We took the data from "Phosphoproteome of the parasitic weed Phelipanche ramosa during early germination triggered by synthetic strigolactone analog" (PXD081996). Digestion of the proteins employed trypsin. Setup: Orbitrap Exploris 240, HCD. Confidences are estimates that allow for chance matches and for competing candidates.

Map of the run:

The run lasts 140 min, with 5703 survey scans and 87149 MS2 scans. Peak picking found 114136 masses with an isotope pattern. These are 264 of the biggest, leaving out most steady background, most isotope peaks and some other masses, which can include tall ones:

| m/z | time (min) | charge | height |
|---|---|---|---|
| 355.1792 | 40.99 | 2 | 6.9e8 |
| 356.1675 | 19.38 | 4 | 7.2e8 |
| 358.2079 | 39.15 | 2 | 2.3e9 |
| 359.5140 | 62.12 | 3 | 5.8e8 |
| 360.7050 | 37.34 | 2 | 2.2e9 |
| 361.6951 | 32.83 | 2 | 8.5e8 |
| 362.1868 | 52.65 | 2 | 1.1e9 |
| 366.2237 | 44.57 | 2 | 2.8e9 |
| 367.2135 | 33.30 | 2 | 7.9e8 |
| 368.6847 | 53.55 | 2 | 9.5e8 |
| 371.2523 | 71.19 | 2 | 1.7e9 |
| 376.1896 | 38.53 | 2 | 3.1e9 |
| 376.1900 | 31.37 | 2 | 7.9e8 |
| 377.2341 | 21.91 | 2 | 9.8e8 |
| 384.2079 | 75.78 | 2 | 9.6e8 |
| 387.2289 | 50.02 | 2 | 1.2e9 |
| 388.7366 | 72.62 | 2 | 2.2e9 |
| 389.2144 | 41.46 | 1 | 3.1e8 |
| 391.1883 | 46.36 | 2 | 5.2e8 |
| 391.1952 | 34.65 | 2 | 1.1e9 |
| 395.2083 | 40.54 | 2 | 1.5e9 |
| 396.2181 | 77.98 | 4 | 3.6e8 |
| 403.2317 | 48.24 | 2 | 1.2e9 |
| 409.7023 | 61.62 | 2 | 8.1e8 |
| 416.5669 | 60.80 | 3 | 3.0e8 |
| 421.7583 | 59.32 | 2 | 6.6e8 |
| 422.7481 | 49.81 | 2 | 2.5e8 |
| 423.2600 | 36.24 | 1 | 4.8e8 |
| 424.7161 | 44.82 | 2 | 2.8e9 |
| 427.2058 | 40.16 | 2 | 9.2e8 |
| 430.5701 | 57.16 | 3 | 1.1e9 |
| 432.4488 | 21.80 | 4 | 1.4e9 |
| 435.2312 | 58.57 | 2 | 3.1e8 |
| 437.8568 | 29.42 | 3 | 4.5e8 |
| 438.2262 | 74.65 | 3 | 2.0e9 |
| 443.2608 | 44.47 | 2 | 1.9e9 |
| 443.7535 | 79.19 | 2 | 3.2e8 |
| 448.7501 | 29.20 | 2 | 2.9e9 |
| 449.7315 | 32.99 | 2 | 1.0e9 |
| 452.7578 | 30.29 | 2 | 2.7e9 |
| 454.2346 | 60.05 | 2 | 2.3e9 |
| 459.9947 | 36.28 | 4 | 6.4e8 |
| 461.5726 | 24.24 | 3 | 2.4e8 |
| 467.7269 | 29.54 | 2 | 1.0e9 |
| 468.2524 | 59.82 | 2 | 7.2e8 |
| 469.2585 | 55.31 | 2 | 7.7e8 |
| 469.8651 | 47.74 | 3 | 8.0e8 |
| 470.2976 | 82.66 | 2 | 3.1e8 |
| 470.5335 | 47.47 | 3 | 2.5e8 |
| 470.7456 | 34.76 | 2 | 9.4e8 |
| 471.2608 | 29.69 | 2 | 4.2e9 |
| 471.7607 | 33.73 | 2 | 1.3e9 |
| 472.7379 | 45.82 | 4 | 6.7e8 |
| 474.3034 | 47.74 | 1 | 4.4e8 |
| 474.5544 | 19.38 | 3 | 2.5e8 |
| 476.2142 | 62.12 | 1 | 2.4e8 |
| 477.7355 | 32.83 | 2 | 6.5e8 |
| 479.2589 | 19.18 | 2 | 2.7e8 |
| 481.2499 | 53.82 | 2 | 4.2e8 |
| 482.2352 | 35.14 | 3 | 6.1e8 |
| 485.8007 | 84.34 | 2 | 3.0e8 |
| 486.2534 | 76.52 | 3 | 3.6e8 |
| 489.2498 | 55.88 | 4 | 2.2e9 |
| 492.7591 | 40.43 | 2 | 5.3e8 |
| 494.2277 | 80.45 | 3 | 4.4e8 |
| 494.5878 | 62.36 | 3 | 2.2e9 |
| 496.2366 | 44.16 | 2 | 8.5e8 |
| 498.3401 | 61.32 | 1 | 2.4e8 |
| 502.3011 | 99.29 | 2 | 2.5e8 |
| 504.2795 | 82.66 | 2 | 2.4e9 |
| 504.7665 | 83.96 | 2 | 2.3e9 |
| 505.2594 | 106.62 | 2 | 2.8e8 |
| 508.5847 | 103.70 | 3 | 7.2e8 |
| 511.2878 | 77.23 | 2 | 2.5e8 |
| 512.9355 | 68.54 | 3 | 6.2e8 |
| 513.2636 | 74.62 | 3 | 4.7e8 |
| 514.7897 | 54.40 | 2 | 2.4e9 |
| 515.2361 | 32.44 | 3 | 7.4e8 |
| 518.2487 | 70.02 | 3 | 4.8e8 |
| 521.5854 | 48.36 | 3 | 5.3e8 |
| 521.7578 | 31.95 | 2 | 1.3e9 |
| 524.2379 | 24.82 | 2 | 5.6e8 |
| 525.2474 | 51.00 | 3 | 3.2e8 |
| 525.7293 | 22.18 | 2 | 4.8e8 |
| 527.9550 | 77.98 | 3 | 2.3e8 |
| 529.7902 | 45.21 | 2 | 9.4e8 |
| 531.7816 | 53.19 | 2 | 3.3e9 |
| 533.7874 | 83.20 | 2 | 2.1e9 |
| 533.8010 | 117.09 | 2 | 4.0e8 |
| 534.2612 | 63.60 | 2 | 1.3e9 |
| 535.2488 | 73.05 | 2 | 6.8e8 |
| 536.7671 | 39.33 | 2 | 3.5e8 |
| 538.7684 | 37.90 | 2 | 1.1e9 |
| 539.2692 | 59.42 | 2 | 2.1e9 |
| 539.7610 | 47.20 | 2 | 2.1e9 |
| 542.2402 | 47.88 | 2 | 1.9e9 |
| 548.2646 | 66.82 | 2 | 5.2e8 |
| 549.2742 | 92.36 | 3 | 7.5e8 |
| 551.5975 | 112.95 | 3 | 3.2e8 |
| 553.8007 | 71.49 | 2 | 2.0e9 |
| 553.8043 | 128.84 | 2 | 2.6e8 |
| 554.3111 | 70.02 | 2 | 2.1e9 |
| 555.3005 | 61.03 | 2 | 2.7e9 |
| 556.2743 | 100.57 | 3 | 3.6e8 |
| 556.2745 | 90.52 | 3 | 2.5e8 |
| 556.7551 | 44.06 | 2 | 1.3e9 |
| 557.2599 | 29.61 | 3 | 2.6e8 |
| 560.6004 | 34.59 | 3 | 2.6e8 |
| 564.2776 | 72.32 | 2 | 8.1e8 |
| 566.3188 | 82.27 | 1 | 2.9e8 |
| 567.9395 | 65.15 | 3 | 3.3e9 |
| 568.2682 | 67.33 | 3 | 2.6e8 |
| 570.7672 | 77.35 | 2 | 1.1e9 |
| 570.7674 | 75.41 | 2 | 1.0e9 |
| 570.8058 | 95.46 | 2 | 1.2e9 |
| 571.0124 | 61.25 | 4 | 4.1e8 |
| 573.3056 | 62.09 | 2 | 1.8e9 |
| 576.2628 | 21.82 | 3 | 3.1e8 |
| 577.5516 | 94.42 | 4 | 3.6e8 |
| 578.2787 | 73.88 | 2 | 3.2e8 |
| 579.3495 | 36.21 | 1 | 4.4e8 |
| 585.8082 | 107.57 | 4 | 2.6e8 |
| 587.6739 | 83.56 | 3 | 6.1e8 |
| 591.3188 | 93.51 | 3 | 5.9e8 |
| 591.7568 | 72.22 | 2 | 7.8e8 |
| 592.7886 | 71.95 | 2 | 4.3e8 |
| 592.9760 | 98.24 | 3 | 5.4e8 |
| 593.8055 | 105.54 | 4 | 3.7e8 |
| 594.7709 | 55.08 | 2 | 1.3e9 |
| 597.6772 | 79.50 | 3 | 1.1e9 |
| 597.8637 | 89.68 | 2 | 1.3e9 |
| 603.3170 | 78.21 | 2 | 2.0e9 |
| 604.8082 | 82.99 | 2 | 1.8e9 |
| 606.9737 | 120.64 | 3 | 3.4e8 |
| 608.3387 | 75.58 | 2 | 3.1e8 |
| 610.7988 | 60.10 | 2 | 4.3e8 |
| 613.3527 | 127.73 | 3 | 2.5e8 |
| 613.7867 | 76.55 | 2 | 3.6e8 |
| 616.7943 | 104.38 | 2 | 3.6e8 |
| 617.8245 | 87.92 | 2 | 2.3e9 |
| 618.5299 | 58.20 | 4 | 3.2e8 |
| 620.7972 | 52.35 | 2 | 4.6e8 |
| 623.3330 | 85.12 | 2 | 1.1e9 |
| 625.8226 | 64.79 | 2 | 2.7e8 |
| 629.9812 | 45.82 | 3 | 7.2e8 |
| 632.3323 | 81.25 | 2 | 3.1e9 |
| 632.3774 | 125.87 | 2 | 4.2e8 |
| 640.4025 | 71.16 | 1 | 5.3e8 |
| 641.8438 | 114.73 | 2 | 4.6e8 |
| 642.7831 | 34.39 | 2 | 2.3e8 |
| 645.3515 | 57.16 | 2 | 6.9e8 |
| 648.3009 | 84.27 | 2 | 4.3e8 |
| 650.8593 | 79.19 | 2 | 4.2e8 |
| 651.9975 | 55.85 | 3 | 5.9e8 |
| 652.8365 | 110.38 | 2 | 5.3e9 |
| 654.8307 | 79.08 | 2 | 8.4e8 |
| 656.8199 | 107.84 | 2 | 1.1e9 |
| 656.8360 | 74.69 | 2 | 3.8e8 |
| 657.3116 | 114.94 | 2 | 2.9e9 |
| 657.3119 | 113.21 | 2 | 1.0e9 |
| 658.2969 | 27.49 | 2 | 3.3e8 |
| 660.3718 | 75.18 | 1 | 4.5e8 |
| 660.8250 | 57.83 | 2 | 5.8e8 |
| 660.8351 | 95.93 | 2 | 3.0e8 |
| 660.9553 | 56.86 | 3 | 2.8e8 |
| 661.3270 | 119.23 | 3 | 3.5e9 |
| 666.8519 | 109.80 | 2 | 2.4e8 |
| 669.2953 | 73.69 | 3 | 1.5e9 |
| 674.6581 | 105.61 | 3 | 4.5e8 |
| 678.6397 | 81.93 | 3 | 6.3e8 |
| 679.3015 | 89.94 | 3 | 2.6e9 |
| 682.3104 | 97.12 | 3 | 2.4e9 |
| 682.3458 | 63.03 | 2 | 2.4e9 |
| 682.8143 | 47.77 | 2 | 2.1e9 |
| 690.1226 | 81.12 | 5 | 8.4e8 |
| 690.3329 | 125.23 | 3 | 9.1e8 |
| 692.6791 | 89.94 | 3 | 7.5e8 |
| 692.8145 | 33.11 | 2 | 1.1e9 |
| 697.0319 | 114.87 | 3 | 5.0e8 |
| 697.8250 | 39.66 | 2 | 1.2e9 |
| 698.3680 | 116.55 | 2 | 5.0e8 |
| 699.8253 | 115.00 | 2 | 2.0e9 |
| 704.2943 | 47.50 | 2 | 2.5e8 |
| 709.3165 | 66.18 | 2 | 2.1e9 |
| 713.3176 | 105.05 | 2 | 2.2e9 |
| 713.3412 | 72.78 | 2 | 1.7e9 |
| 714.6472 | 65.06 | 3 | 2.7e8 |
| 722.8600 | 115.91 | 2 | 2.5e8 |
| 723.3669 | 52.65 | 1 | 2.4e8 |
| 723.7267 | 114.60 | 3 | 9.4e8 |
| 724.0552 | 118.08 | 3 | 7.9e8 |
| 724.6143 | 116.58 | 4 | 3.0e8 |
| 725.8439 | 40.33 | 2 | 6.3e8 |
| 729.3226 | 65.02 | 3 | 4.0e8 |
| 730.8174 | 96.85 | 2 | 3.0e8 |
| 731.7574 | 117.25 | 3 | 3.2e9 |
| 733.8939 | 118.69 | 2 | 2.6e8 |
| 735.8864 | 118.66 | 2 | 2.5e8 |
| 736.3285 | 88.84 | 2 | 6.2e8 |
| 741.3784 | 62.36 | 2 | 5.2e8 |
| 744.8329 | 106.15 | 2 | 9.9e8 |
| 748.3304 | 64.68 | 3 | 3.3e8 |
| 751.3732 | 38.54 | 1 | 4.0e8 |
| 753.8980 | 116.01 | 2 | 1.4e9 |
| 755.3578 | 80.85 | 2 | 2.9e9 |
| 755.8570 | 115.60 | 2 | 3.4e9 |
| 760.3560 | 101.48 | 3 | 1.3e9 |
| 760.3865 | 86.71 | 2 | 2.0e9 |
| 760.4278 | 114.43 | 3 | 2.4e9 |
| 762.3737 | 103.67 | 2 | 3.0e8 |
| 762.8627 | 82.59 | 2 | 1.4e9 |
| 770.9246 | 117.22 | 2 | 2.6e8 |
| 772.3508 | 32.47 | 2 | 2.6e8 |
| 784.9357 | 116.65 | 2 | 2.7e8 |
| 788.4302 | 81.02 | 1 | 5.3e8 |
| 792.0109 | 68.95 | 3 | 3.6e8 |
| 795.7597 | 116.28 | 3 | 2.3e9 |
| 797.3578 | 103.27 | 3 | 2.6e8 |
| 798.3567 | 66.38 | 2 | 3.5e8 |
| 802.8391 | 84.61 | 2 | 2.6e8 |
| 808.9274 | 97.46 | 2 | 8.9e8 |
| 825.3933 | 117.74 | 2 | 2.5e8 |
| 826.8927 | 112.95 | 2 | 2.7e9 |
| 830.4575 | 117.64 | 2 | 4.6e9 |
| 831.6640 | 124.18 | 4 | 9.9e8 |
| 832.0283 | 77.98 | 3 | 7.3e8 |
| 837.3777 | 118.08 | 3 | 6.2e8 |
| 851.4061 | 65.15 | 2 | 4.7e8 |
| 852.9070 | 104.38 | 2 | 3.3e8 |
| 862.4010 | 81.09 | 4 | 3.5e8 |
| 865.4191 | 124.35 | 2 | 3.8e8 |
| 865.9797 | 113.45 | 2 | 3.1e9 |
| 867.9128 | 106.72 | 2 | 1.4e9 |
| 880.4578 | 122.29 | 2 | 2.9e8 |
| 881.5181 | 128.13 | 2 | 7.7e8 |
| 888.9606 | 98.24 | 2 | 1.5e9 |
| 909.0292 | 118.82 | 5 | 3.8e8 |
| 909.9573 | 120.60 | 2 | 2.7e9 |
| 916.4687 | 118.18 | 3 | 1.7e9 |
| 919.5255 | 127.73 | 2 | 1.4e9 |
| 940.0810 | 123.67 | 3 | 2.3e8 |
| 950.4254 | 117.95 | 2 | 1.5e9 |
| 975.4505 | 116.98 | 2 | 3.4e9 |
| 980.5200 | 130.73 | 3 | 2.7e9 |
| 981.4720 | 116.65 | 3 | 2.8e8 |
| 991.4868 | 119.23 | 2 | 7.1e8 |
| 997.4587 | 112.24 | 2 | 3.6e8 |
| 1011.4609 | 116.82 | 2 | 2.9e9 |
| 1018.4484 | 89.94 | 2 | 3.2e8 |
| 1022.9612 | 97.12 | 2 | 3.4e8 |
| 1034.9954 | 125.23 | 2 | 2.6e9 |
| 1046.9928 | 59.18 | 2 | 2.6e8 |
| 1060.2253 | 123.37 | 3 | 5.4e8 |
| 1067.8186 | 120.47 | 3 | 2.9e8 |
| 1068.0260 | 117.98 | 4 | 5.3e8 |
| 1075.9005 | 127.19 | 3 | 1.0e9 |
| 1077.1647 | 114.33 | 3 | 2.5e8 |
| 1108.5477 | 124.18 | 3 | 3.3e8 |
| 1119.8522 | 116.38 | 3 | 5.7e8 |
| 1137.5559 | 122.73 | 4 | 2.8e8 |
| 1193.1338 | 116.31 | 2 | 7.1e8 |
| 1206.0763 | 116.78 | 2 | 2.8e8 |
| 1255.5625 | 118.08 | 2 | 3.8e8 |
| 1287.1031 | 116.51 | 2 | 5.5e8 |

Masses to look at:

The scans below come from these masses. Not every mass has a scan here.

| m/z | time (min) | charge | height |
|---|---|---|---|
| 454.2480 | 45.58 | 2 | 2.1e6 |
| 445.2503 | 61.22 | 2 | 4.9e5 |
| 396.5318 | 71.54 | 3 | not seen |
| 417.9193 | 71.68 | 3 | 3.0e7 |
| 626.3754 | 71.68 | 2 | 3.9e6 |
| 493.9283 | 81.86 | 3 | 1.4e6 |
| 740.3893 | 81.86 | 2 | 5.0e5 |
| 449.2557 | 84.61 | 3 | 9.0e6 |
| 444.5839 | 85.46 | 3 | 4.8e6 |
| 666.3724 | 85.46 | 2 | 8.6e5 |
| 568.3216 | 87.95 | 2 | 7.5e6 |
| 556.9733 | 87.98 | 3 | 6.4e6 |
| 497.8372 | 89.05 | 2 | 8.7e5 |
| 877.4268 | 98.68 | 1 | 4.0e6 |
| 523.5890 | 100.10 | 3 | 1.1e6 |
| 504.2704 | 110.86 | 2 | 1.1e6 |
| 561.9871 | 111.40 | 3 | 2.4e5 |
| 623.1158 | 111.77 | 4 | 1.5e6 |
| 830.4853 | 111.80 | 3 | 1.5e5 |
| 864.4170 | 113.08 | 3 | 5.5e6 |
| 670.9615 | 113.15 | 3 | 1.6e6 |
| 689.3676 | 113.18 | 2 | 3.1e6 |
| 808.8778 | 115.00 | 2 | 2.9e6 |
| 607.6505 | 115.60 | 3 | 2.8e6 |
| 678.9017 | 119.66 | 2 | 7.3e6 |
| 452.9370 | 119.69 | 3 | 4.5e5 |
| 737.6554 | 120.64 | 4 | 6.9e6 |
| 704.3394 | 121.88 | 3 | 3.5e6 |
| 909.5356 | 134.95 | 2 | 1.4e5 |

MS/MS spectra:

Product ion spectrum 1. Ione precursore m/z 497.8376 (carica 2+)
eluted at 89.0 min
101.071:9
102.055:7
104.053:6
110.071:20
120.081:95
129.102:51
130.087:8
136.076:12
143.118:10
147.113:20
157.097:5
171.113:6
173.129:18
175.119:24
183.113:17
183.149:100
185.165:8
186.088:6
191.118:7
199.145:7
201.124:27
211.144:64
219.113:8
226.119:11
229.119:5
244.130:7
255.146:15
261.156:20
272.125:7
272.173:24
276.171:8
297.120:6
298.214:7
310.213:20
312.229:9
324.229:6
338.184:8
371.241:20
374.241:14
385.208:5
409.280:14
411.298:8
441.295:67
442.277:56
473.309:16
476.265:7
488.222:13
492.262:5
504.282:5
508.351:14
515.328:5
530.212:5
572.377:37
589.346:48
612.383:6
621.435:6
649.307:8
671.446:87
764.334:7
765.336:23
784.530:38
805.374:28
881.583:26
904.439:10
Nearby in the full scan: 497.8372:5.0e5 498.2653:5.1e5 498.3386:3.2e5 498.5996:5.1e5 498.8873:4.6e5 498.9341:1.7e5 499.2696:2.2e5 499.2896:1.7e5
Suggested sequence: LPIVVVINK
Assignment confidence: 0.99
Next best: none in contention
Annotation: 183.149 -> a_2 | 671.446 -> y_6 | 441.295 -> y_8^2 | 211.144 -> b_2 | 129.102 -> y_1-18 | 784.530 -> y_7 | 572.377 -> y_5 | 881.583 -> y_8 | 261.156 -> y_2 | 310.213 -> internal PIV | 147.113 -> y_1 | 473.309 -> y_4 | 508.351 -> internal PIVVV | 374.241 -> y_3 | 409.280 -> internal PIVV | 312.229 -> internal IVV | 411.298 -> internal IVVV | 130.087 -> y_1-17 | 199.145 -> internal VV | 244.130 -> y_2-17 | 298.214 -> internal VVV | 621.435 -> b_6 | 324.229 -> b_3

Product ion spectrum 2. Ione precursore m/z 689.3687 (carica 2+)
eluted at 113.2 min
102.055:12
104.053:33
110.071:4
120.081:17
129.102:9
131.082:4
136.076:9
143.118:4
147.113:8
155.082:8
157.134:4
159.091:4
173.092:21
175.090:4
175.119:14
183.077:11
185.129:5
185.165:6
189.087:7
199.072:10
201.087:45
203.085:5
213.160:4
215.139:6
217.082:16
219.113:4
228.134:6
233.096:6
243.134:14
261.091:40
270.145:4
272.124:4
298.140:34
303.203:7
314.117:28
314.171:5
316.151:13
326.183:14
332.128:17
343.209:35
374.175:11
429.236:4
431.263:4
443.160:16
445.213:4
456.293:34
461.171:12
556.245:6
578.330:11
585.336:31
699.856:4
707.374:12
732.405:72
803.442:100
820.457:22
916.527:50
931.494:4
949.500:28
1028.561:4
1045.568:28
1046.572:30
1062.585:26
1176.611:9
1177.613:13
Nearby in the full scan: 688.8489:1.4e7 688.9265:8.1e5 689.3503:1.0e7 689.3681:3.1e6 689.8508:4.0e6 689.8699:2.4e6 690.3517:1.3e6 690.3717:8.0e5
Suggested sequence: DTVLELEFQGVK
Assignment confidence: 0.99
Next best: none in contention
Annotation: 298.140 -> b_3-18 | 949.500 -> y_8 | 1062.585 -> y_9 | 820.457 -> y_7 | 120.081 -> immonium F | 217.082 -> b_2 | 316.151 -> b_3 | 102.055 -> immonium E | 707.374 -> y_6 | 578.330 -> y_5 | 199.072 -> b_2-18 | 129.102 -> y_1-18 | 147.113 -> y_1 | 303.203 -> y_3 | 189.087 -> a_2 | 429.236 -> b_4 | 431.263 -> y_4 | 931.494 -> y_8-18

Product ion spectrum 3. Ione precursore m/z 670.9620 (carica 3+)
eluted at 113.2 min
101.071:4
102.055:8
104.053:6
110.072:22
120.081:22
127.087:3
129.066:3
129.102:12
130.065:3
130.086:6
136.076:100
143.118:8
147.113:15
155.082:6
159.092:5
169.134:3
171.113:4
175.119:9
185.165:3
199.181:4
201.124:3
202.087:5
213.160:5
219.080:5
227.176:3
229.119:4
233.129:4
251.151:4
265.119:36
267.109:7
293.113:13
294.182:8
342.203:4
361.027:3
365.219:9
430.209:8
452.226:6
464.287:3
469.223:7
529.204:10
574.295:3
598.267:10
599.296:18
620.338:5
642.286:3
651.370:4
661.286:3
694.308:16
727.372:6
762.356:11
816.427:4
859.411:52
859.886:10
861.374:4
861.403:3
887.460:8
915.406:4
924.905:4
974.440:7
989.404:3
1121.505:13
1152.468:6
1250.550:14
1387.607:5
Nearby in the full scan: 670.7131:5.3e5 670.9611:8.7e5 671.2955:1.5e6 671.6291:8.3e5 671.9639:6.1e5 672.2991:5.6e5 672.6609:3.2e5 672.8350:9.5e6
Suggested sequence: YESMIHEFDPYFNYR
Assignment confidence: 0.99
Next best: none in contention
Annotation: 136.076 -> immonium Y | 859.411 -> y_6 | 265.119 -> a_2 | 110.072 -> immonium H | 120.081 -> immonium F | 599.296 -> y_4 | 694.308 -> y_10^2 | 1250.550 -> y_9 | 293.113 -> b_2 | 1121.505 -> y_8 | 762.356 -> y_5 | 529.204 -> internal HEFD | 859.886 -> y_13^2 | 175.119 -> y_1 | 430.209 -> y_6^2 | 102.055 -> immonium E | 974.440 -> y_7 | 267.109 -> internal HE | 469.223 -> internal SMIH | 452.226 -> y_3 | 1152.468 -> b_9 | 104.053 -> immonium M | 1387.607 -> y_10 | 219.080 -> internal SM | 251.151 -> internal IH | 915.406 -> y_14-18^2

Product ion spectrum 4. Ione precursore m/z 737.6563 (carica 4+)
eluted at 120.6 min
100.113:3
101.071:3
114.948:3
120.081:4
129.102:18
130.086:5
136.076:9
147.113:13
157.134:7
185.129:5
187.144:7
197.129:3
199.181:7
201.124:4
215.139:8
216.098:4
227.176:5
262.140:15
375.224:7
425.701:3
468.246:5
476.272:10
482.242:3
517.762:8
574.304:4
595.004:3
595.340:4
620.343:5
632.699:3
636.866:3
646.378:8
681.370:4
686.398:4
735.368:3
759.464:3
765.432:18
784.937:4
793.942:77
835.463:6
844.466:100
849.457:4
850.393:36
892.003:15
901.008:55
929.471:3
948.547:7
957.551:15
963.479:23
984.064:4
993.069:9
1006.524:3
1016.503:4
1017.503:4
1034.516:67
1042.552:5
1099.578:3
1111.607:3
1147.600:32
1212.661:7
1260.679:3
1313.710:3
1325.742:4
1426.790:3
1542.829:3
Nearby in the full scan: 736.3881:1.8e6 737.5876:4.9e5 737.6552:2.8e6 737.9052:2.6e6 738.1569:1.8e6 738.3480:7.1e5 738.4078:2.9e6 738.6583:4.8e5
Suggested sequence: KSQYLDDIAILTGATVIREEVGLSLDK
Assignment confidence: 0.90
Next best: none in contention
Annotation: 844.466 -> y_16^2 | 793.942 -> y_15^2 | 1034.516 -> b_9 | 901.008 -> y_17^2 | 850.393 -> b_7 | 1147.600 -> b_10 | 963.479 -> b_8 | 129.102 -> y_1-18 | 765.432 -> y_14^2 | 957.551 -> y_18^2 | 262.140 -> y_2 | 892.003 -> y_17-18^2 | 147.113 -> y_1 | 136.076 -> immonium Y | 993.069 -> y_19^2 | 517.762 -> b_9^2 | 215.139 -> internal LT | 375.224 -> y_3 | 199.181 -> internal IL-28 | 187.144 -> internal LT-28 | 948.547 -> y_18-18^2 | 1212.661 -> y_23-17^2 | 157.134 -> internal IA-28 | 835.463 -> y_16-18^2 | 130.086 -> y_1-17 | 227.176 -> internal IL | 185.129 -> internal IA | 620.343 -> b_5 | 216.098 -> internal SQ | 984.064 -> y_19-18^2 | 784.937 -> y_15-18^2 | 681.370 -> b_12^2 | 201.124 -> internal TV | 1017.503 -> b_9-18+i | 1016.503 -> b_9-18 | 574.304 -> b_10^2 | 735.368 -> b_6 | 425.701 -> b_7^2 | 1006.524 -> a_9 | 197.129 -> internal LT-18 | 1260.679 -> b_11 | 101.071 -> immonium Q | 482.242 -> b_8^2

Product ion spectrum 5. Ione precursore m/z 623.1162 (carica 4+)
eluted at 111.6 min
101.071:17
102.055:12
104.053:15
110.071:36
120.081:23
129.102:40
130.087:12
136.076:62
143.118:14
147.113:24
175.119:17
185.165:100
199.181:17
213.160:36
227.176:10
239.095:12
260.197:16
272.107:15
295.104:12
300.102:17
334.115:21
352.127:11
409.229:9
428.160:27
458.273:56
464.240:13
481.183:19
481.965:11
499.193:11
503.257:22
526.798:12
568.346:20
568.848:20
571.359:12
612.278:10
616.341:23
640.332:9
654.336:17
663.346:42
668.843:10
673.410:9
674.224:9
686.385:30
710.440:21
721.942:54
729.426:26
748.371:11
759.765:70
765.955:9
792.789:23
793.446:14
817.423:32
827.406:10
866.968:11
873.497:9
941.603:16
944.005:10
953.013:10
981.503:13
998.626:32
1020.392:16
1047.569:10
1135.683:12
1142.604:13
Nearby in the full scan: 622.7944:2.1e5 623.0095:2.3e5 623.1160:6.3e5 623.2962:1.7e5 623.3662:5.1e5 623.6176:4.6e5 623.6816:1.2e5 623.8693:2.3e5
Suggested sequence: LVIRPMYSSPPIHGASIVAVILR
Assignment confidence: 0.90
Next best: none in contention
Annotation: 185.165 -> a_2 | 759.765 -> y_21^3 | 136.076 -> immonium Y | 721.942 -> y_14^2 | 213.160 -> b_2 | 110.071 -> immonium H | 998.626 -> y_10 | 792.789 -> y_22^3 | 710.440 -> b_6 | 568.848 -> y_11^2+i | 568.346 -> y_11^2 | 199.181 -> internal IL-28 | 175.119 -> y_1 | 941.603 -> y_9 | 104.053 -> immonium M | 1135.683 -> y_11 | 1047.569 -> b_9 | 227.176 -> internal IL | 673.410 -> y_13^2 | 873.497 -> b_7

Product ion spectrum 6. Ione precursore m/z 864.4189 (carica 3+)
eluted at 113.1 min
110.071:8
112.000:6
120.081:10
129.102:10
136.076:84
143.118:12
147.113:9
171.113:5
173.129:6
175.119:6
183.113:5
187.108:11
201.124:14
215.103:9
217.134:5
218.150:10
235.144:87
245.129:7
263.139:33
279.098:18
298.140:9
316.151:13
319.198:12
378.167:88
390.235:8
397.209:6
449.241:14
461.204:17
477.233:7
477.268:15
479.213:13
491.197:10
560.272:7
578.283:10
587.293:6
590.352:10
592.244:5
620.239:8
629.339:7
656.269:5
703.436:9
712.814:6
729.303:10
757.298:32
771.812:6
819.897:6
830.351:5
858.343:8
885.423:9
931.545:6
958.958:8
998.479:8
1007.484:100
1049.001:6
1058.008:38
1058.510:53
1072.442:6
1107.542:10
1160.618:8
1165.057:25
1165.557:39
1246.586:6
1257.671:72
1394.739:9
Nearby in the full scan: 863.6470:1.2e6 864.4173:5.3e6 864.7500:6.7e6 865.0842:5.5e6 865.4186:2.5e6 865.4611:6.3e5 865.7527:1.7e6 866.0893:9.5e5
Suggested sequence: unidentified

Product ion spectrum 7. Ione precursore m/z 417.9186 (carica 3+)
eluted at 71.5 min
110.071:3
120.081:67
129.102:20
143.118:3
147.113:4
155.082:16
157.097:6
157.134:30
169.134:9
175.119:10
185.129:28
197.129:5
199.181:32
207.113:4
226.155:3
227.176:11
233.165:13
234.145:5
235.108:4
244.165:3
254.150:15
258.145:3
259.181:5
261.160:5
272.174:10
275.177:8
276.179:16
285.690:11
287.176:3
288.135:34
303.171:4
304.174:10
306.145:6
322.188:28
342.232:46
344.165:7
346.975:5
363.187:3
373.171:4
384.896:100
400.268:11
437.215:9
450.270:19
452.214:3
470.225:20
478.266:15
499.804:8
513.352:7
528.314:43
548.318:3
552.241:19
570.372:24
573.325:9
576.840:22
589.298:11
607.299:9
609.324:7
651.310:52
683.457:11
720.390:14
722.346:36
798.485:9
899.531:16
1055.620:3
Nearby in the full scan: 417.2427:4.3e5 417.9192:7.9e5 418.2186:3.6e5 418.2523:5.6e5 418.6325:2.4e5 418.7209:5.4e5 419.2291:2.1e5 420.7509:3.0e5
Suggested sequence: VPGVTDLGLKPR
Assignment confidence: 0.99
Next best: none in contention
Annotation: 384.896 -> y_11^3 | 342.232 -> y_6^2 | 528.314 -> y_10^2 | 570.372 -> y_5 | 576.840 -> y_11^2 | 470.225 -> internal PGVTD | 450.270 -> y_8^2 | 899.531 -> y_8 | 254.150 -> b_3 | 683.457 -> y_6 | 285.690 -> y_5^2 | 400.268 -> y_3 | 175.119 -> y_1 | 272.174 -> y_2 | 798.485 -> y_7 | 169.134 -> a_2 | 499.804 -> y_9^2 | 513.352 -> y_4 | 197.129 -> b_2 | 373.171 -> internal GVTD | 1055.620 -> y_10 | 258.145 -> internal GVT | 226.155 -> a_3

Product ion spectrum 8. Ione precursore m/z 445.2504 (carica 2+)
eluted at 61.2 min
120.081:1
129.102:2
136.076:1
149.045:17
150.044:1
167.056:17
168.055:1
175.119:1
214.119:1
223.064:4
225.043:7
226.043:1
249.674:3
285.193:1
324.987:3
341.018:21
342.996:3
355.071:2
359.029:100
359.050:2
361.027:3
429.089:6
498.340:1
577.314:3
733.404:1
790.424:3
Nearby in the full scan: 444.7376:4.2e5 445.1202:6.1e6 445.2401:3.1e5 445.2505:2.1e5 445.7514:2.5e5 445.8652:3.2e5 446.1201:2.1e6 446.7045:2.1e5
Suggested sequence: VGGVLAMSR
Assignment confidence: 0.90
Next best: none in contention
Annotation: 577.314 -> y_5 | 790.424 -> y_8 | 129.102 -> a_2 | 175.119 -> y_1 | 214.119 -> b_3 | 733.404 -> y_7

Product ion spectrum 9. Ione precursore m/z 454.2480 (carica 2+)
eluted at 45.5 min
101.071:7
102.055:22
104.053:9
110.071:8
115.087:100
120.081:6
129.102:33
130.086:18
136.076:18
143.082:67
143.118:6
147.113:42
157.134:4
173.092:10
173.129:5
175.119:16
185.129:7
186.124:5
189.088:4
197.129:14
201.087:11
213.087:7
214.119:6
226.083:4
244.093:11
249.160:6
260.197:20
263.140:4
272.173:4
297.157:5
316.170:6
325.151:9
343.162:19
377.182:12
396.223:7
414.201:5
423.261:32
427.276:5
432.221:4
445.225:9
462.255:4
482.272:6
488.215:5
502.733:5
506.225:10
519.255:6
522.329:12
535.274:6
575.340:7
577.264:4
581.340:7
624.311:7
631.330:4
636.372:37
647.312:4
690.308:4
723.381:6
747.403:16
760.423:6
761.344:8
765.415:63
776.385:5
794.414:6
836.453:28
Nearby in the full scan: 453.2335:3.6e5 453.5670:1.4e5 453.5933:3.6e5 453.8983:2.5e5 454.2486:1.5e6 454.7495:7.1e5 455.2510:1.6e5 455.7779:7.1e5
Suggested sequence: AAENVYIK
Assignment confidence: 0.99
Next best: none in contention
Annotation: 115.087 -> a_2 | 143.082 -> b_2 | 765.415 -> y_6 | 147.113 -> y_1 | 636.372 -> y_5 | 129.102 -> y_1-18 | 423.261 -> y_3 | 836.453 -> y_7 | 102.055 -> immonium E | 260.197 -> y_2 | 343.162 -> internal ENV | 136.076 -> immonium Y | 130.086 -> y_1-17 | 747.403 -> y_6-18 | 377.182 -> internal NVY | 522.329 -> y_4 | 201.087 -> internal AE | 244.093 -> internal EN | 173.092 -> internal AE-28 | 506.225 -> internal ENVY | 325.151 -> internal ENV-18 | 214.119 -> internal NV | 186.124 -> internal NV-28 | 414.201 -> internal AENV | 263.140 -> internal VY | 226.083 -> internal EN-18

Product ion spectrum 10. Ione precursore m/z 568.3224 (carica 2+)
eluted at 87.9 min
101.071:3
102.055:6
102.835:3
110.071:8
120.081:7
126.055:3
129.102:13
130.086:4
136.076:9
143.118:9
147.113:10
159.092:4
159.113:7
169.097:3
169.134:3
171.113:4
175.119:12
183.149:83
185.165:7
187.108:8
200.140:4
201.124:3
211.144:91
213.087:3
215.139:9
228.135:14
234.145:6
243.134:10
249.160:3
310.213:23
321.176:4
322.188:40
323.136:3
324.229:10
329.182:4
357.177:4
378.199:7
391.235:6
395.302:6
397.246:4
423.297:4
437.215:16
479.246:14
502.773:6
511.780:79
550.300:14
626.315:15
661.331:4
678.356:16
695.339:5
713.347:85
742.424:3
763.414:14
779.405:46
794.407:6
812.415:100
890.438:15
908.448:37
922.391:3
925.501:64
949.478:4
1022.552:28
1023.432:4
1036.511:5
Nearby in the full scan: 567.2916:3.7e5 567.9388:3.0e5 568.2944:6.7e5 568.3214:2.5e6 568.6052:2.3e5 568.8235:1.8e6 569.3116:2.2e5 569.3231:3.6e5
Suggested sequence: IPLVSFTGSSK
Assignment confidence: 0.99
Next best: none in contention
Annotation: 812.415 -> y_8 | 211.144 -> b_2 | 713.347 -> y_7 | 183.149 -> a_2 | 511.780 -> y_10^2 | 925.501 -> y_9 | 1022.552 -> y_10 | 310.213 -> internal PLV | 626.315 -> y_6 | 479.246 -> y_5 | 129.102 -> y_1-18 | 324.229 -> b_3 | 147.113 -> y_1 | 187.108 -> internal VS | 378.199 -> y_4 | 159.113 -> internal VS-28 | 120.081 -> immonium F | 395.302 -> a_4 | 502.773 -> y_10-18^2 | 234.145 -> y_2 | 794.407 -> y_8-18 | 695.339 -> y_7-18 | 423.297 -> b_4 | 130.086 -> y_1-17 | 357.177 -> y_7^2 | 397.246 -> internal PLVS | 321.176 -> y_3 | 169.097 -> internal VS-18

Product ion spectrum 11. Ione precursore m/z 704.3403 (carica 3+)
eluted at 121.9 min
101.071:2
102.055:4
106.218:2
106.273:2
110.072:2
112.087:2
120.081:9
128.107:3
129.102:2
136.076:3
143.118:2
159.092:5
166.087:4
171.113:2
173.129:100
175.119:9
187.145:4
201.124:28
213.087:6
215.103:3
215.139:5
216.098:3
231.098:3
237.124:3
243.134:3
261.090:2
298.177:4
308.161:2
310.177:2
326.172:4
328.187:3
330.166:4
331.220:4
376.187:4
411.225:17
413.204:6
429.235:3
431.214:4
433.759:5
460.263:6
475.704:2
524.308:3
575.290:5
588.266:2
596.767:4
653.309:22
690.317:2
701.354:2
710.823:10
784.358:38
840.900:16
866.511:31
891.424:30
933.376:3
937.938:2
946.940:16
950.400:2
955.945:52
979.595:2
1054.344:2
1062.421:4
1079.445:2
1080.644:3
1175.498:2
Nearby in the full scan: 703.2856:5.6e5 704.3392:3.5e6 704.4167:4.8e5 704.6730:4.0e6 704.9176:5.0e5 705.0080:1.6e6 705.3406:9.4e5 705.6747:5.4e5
Suggested sequence: no reliable match

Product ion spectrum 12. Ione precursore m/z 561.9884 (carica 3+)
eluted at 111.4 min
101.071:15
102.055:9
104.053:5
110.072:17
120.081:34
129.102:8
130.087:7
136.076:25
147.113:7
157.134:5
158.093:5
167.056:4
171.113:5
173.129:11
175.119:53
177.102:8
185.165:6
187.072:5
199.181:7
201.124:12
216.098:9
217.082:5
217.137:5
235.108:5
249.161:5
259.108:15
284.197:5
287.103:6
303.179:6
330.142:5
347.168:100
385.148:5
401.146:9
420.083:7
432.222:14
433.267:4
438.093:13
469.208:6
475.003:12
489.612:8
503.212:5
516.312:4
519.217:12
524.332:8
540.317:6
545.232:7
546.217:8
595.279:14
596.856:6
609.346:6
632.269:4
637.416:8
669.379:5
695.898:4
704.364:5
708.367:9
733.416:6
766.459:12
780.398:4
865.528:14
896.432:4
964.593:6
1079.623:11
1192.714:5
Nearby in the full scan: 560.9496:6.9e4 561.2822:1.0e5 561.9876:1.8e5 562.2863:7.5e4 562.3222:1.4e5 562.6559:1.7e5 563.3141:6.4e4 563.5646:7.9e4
Suggested sequence: LSQYLDVVELHLVR
Assignment confidence: 0.99
Next best: none in contention
Annotation: 175.119 -> y_1 | 136.076 -> immonium Y | 110.072 -> immonium H | 101.071 -> immonium Q | 865.528 -> y_7 | 766.459 -> y_6 | 201.124 -> b_2 | 1079.623 -> y_9 | 173.129 -> a_2 | 102.055 -> immonium E | 524.332 -> y_4 | 637.416 -> y_5 | 596.856 -> y_10^2 | 964.593 -> y_8 | 733.416 -> y_12-18^2 | 540.317 -> y_9^2 | 158.093 -> y_1-17 | 1192.714 -> y_10 | 669.379 -> y_11-18^2 | 433.267 -> y_7^2

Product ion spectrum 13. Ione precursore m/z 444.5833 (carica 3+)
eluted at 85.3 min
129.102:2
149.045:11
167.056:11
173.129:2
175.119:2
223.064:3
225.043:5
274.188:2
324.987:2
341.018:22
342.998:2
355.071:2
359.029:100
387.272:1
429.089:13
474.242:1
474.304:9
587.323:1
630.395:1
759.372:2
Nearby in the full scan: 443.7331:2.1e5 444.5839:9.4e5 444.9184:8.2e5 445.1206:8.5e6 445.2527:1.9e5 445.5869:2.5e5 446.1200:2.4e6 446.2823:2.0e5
Suggested sequence: KVDMLDGVTVVR
Assignment confidence: 0.90
Next best: none in contention
Annotation: 474.304 -> y_4 | 274.188 -> y_2 | 175.119 -> y_1 | 759.372 -> b_7 | 474.242 -> b_4 | 587.323 -> b_5 | 630.395 -> y_6

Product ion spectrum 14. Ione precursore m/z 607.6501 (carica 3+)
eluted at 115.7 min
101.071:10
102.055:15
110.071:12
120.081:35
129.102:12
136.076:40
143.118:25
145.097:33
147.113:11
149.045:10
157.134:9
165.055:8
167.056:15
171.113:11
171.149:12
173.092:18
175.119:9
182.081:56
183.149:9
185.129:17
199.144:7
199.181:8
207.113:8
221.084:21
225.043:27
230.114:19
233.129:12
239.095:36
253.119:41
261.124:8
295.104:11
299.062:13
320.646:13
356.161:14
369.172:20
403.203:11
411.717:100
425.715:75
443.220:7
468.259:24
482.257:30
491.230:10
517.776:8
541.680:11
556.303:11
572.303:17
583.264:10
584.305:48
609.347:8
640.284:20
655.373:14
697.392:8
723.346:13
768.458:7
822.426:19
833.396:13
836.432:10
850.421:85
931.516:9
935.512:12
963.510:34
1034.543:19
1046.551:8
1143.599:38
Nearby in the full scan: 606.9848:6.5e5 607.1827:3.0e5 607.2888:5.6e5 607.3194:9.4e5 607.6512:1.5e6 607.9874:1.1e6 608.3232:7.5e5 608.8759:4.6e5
Suggested sequence: TAGLTSFPDYLVLHMR
Assignment confidence: 0.99
Next best: none in contention
Annotation: 136.076 -> immonium Y | 1143.599 -> y_9 | 120.081 -> immonium F | 145.097 -> a_2 | 230.114 -> b_3 | 173.092 -> b_2 | 572.303 -> y_9^2 | 655.373 -> y_5 | 110.071 -> immonium H | 556.303 -> y_4 | 175.119 -> y_1 | 931.516 -> y_7 | 1046.551 -> y_8 | 443.220 -> y_3 | 768.458 -> y_6

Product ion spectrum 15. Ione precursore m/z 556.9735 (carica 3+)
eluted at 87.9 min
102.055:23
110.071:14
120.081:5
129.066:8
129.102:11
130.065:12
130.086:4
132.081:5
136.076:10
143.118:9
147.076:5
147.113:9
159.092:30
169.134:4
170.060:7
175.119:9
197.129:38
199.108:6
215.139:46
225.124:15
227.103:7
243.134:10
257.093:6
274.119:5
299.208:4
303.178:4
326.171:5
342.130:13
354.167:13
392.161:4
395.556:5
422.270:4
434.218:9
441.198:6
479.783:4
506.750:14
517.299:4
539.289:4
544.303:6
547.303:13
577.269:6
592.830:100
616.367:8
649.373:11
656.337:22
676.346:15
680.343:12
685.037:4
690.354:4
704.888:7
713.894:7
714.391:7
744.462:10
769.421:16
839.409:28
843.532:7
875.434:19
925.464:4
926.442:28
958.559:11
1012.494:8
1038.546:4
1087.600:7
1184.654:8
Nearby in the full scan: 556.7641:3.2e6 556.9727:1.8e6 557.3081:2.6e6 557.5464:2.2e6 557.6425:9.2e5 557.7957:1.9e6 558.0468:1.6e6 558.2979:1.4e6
Suggested sequence: no reliable match

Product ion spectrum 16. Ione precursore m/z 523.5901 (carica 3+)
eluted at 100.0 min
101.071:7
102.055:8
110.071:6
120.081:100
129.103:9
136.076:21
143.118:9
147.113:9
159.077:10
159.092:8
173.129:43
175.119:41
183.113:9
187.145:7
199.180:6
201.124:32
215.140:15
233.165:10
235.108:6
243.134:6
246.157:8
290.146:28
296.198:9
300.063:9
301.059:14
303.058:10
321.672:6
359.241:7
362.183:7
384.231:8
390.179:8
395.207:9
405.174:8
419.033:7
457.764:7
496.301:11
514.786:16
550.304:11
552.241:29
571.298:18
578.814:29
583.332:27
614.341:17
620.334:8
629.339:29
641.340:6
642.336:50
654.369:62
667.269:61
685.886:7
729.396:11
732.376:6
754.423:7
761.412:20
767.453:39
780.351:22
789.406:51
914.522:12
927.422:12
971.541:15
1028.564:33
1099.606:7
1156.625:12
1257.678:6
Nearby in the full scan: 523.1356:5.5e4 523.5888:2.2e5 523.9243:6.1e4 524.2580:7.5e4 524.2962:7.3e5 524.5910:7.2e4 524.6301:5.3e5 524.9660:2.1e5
Suggested sequence: RPPGYAFIDFDDR
Assignment confidence: 0.99
Next best: none in contention
Annotation: 120.081 -> immonium F | 667.269 -> y_5 | 789.406 -> b_7 | 642.336 -> b_6 | 175.119 -> y_1 | 552.241 -> y_4 | 290.146 -> y_2 | 780.351 -> y_6 | 136.076 -> immonium Y | 761.412 -> a_7 | 571.298 -> b_5 | 614.341 -> a_6 | 927.422 -> y_7 | 395.207 -> b_7^2 | 405.174 -> y_3 | 321.672 -> b_6^2

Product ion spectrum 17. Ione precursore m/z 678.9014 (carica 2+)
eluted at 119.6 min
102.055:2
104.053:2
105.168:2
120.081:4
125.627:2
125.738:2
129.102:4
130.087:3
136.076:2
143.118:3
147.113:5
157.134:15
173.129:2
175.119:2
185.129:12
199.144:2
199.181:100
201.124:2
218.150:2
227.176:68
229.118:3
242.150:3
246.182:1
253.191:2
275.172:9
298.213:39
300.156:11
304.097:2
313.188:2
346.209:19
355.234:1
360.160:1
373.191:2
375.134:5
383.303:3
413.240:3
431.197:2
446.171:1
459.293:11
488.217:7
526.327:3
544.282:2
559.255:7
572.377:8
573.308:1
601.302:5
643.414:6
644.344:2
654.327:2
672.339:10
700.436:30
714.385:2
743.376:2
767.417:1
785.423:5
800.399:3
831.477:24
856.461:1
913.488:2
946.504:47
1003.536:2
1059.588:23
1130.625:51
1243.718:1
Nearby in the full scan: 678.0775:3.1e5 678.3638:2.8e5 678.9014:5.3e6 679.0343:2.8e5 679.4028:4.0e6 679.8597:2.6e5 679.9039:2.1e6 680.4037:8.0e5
Suggested sequence: LIALDMGALIAGAK
Assignment confidence: 0.99
Next best: none in contention
Annotation: 199.181 -> a_2 | 227.176 -> b_2 | 1130.625 -> y_12 | 946.504 -> y_10 | 298.213 -> b_3 | 700.436 -> y_8 | 831.477 -> y_9 | 1059.588 -> y_11 | 346.209 -> y_4 | 157.134 -> internal IA-28 | 185.129 -> internal IA | 459.293 -> y_5 | 300.156 -> internal ALD | 275.172 -> y_3 | 572.377 -> y_6 | 643.414 -> y_7 | 147.113 -> y_1 | 785.423 -> b_8 | 375.134 -> internal DMGA | 129.102 -> y_1-18 | 229.118 -> internal LD | 242.150 -> internal GAL | 526.327 -> b_5 | 130.087 -> y_1-17 | 413.240 -> internal IALD | 373.191 -> internal MGAL | 313.188 -> internal IAGA | 218.150 -> y_2 | 201.124 -> y_2-17 | 431.197 -> internal ALDM | 104.053 -> immonium M | 714.385 -> b_7 | 304.097 -> internal DMG | 360.160 -> internal LDM | 1243.718 -> y_13 | 355.234 -> internal GALI | 767.417 -> b_8-18

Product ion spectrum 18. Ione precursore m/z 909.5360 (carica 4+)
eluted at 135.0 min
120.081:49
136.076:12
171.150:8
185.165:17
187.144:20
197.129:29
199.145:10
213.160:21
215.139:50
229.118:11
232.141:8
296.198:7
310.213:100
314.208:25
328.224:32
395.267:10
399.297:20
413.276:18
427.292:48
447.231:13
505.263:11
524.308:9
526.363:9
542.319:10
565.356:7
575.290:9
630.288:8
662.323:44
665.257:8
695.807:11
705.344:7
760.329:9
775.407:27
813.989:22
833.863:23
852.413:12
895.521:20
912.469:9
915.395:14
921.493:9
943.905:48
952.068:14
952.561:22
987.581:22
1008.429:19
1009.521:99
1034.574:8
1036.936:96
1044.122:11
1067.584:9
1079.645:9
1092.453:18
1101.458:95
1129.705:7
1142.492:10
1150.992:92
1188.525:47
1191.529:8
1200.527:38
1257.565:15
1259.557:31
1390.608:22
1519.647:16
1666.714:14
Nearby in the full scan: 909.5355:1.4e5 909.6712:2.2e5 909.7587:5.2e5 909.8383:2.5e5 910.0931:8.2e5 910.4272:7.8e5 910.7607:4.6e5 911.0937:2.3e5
Suggested sequence: LFVGM(ox)ILILIFAEALALYGLIVGIILSSRAGQSR isolated at M+1
Assignment confidence: 0.60
Next best: none in contention
Annotation: 120.081 -> immonium F | 952.561 -> y_18^2+i | 987.581 -> y_19^2 | 813.989 -> y_16^2 | 895.521 -> y_17^2 | 952.068 -> y_18^2 | 447.231 -> y_4 | 136.076 -> immonium Y | 1044.122 -> y_20^2 | 1079.645 -> y_21^2 | 1129.705 -> b_10

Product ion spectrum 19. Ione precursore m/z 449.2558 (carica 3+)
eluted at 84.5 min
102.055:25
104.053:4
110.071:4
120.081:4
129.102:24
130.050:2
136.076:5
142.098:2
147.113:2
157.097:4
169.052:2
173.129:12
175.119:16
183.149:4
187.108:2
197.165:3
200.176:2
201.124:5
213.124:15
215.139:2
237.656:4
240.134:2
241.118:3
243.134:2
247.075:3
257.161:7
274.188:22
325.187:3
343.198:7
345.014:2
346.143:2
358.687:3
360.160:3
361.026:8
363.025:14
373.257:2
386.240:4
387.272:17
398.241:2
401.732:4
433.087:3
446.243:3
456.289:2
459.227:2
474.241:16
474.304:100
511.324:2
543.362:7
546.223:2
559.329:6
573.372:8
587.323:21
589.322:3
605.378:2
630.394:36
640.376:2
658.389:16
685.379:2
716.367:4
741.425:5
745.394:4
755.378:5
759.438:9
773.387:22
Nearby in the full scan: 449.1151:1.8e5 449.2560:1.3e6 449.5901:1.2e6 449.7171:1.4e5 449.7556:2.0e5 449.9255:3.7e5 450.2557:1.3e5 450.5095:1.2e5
Suggested sequence: no confident match

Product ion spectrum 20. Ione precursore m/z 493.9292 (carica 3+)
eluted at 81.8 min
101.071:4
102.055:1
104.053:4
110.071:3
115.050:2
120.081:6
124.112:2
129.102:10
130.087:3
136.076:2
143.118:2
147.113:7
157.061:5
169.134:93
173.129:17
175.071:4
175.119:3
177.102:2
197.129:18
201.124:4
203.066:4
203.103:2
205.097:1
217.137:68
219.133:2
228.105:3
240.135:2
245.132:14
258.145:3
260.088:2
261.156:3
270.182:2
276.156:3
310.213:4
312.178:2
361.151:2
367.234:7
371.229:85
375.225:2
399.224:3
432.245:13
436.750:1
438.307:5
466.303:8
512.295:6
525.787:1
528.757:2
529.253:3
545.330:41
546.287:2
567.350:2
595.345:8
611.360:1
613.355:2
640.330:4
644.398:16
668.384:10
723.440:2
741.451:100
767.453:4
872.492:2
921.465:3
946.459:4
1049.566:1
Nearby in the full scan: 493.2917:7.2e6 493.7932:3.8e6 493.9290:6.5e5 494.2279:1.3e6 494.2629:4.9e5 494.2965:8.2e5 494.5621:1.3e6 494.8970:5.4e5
Suggested sequence: TVTEKDFLDAVNK
Assignment confidence: 0.90
Next best: none in contention
Annotation: 173.129 -> a_2 | 129.102 -> y_1-18 | 147.113 -> y_1 | 120.081 -> immonium F | 640.330 -> y_11^2 | 201.124 -> b_2 | 130.087 -> y_1-17 | 261.156 -> y_2 | 921.465 -> y_8 | 546.287 -> y_5 | 1049.566 -> y_9 | 102.055 -> immonium E

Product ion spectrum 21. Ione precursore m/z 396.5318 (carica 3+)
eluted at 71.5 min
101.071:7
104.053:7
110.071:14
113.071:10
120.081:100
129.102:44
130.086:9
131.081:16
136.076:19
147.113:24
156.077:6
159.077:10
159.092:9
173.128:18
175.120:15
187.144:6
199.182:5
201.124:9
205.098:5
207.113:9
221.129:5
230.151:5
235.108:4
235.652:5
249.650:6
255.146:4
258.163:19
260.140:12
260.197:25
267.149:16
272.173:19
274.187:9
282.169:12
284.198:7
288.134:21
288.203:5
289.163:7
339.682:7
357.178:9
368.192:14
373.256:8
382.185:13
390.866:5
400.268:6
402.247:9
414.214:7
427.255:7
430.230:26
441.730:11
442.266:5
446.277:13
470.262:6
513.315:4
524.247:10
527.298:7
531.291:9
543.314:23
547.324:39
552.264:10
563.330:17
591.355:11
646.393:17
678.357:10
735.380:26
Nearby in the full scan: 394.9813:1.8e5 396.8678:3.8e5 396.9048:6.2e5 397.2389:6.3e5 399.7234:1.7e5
Suggested sequence: GTFFGN(deam)YKPR
Assignment confidence: 0.99
Next best: none in contention
Annotation: 120.081 -> immonium F | 735.380 -> y_6 | 288.134 -> b_3-18 | 136.076 -> immonium Y | 272.173 -> y_2 | 563.330 -> y_4 | 131.081 -> a_2 | 175.120 -> y_1 | 368.192 -> y_6^2 | 282.169 -> y_4^2 | 441.730 -> y_7^2 | 159.077 -> b_2 | 678.357 -> y_5 | 339.682 -> y_5^2 | 400.268 -> y_3 | 255.146 -> y_2-17

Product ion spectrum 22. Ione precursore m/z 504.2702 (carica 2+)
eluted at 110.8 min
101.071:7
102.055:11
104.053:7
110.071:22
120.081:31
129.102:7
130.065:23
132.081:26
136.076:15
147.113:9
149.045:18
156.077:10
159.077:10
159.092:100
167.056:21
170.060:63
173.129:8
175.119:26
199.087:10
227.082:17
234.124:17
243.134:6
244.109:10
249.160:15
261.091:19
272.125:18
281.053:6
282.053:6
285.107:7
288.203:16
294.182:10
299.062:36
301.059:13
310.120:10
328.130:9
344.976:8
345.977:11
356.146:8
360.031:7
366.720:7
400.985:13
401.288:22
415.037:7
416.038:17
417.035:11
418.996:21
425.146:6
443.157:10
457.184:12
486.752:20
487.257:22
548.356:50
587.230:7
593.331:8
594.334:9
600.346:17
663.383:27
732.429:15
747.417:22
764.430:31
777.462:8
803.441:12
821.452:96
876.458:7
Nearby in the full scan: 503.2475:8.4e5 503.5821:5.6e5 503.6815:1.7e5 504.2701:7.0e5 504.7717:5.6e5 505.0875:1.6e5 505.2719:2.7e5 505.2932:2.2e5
Suggested sequence: WGTDFILR
Assignment confidence: 0.99
Next best: none in contention
Annotation: 159.092 -> immonium W | 821.452 -> y_7 | 548.356 -> y_4 | 764.430 -> y_6 | 120.081 -> immonium F | 663.383 -> y_5 | 175.119 -> y_1 | 401.288 -> y_3 | 288.203 -> y_2 | 803.441 -> y_7-18 | 244.109 -> b_2

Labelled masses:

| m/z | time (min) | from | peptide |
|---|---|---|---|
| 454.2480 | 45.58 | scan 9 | AAENVYIK |
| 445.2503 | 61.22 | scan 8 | VGGVLAMSR |
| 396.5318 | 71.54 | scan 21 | GTFFGN(deam)YKPR |
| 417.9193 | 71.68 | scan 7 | VPGVTDLGLKPR |
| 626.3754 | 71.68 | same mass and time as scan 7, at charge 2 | VPGVTDLGLKPR |
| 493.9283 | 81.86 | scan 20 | TVTEKDFLDAVNK |
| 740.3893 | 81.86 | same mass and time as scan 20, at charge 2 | TVTEKDFLDAVNK |
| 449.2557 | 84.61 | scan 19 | unassigned |
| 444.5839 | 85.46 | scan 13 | KVDMLDGVTVVR |
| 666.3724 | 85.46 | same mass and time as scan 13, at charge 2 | KVDMLDGVTVVR |
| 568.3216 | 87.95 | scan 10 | IPLVSFTGSSK |
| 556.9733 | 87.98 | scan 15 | unassigned |
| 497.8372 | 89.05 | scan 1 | LPIVVVINK |
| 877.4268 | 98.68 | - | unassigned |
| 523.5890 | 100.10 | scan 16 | RPPGYAFIDFDDR |
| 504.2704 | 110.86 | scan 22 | WGTDFILR |
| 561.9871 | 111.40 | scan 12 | LSQYLDVVELHLVR |
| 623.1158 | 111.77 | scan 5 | LVIRPMYSSPPIHGASIVAVILR |
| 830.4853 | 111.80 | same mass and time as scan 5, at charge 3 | LVIRPMYSSPPIHGASIVAVILR |
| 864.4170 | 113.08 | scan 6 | unassigned |
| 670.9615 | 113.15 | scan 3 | YESMIHEFDPYFNYR |
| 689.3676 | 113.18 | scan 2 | DTVLELEFQGVK |
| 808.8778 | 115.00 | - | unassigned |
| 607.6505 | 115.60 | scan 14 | TAGLTSFPDYLVLHMR |
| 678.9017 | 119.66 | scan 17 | LIALDMGALIAGAK |
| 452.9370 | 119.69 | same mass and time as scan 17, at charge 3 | LIALDMGALIAGAK |
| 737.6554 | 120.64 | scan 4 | KSQYLDDIAILTGATVIREEVGLSLDK |
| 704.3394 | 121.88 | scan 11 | unassigned |
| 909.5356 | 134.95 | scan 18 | LFVGM(ox)ILILIFAEALALYGLIVGIILSSRAGQSR isolated at M+1 (uncertain) |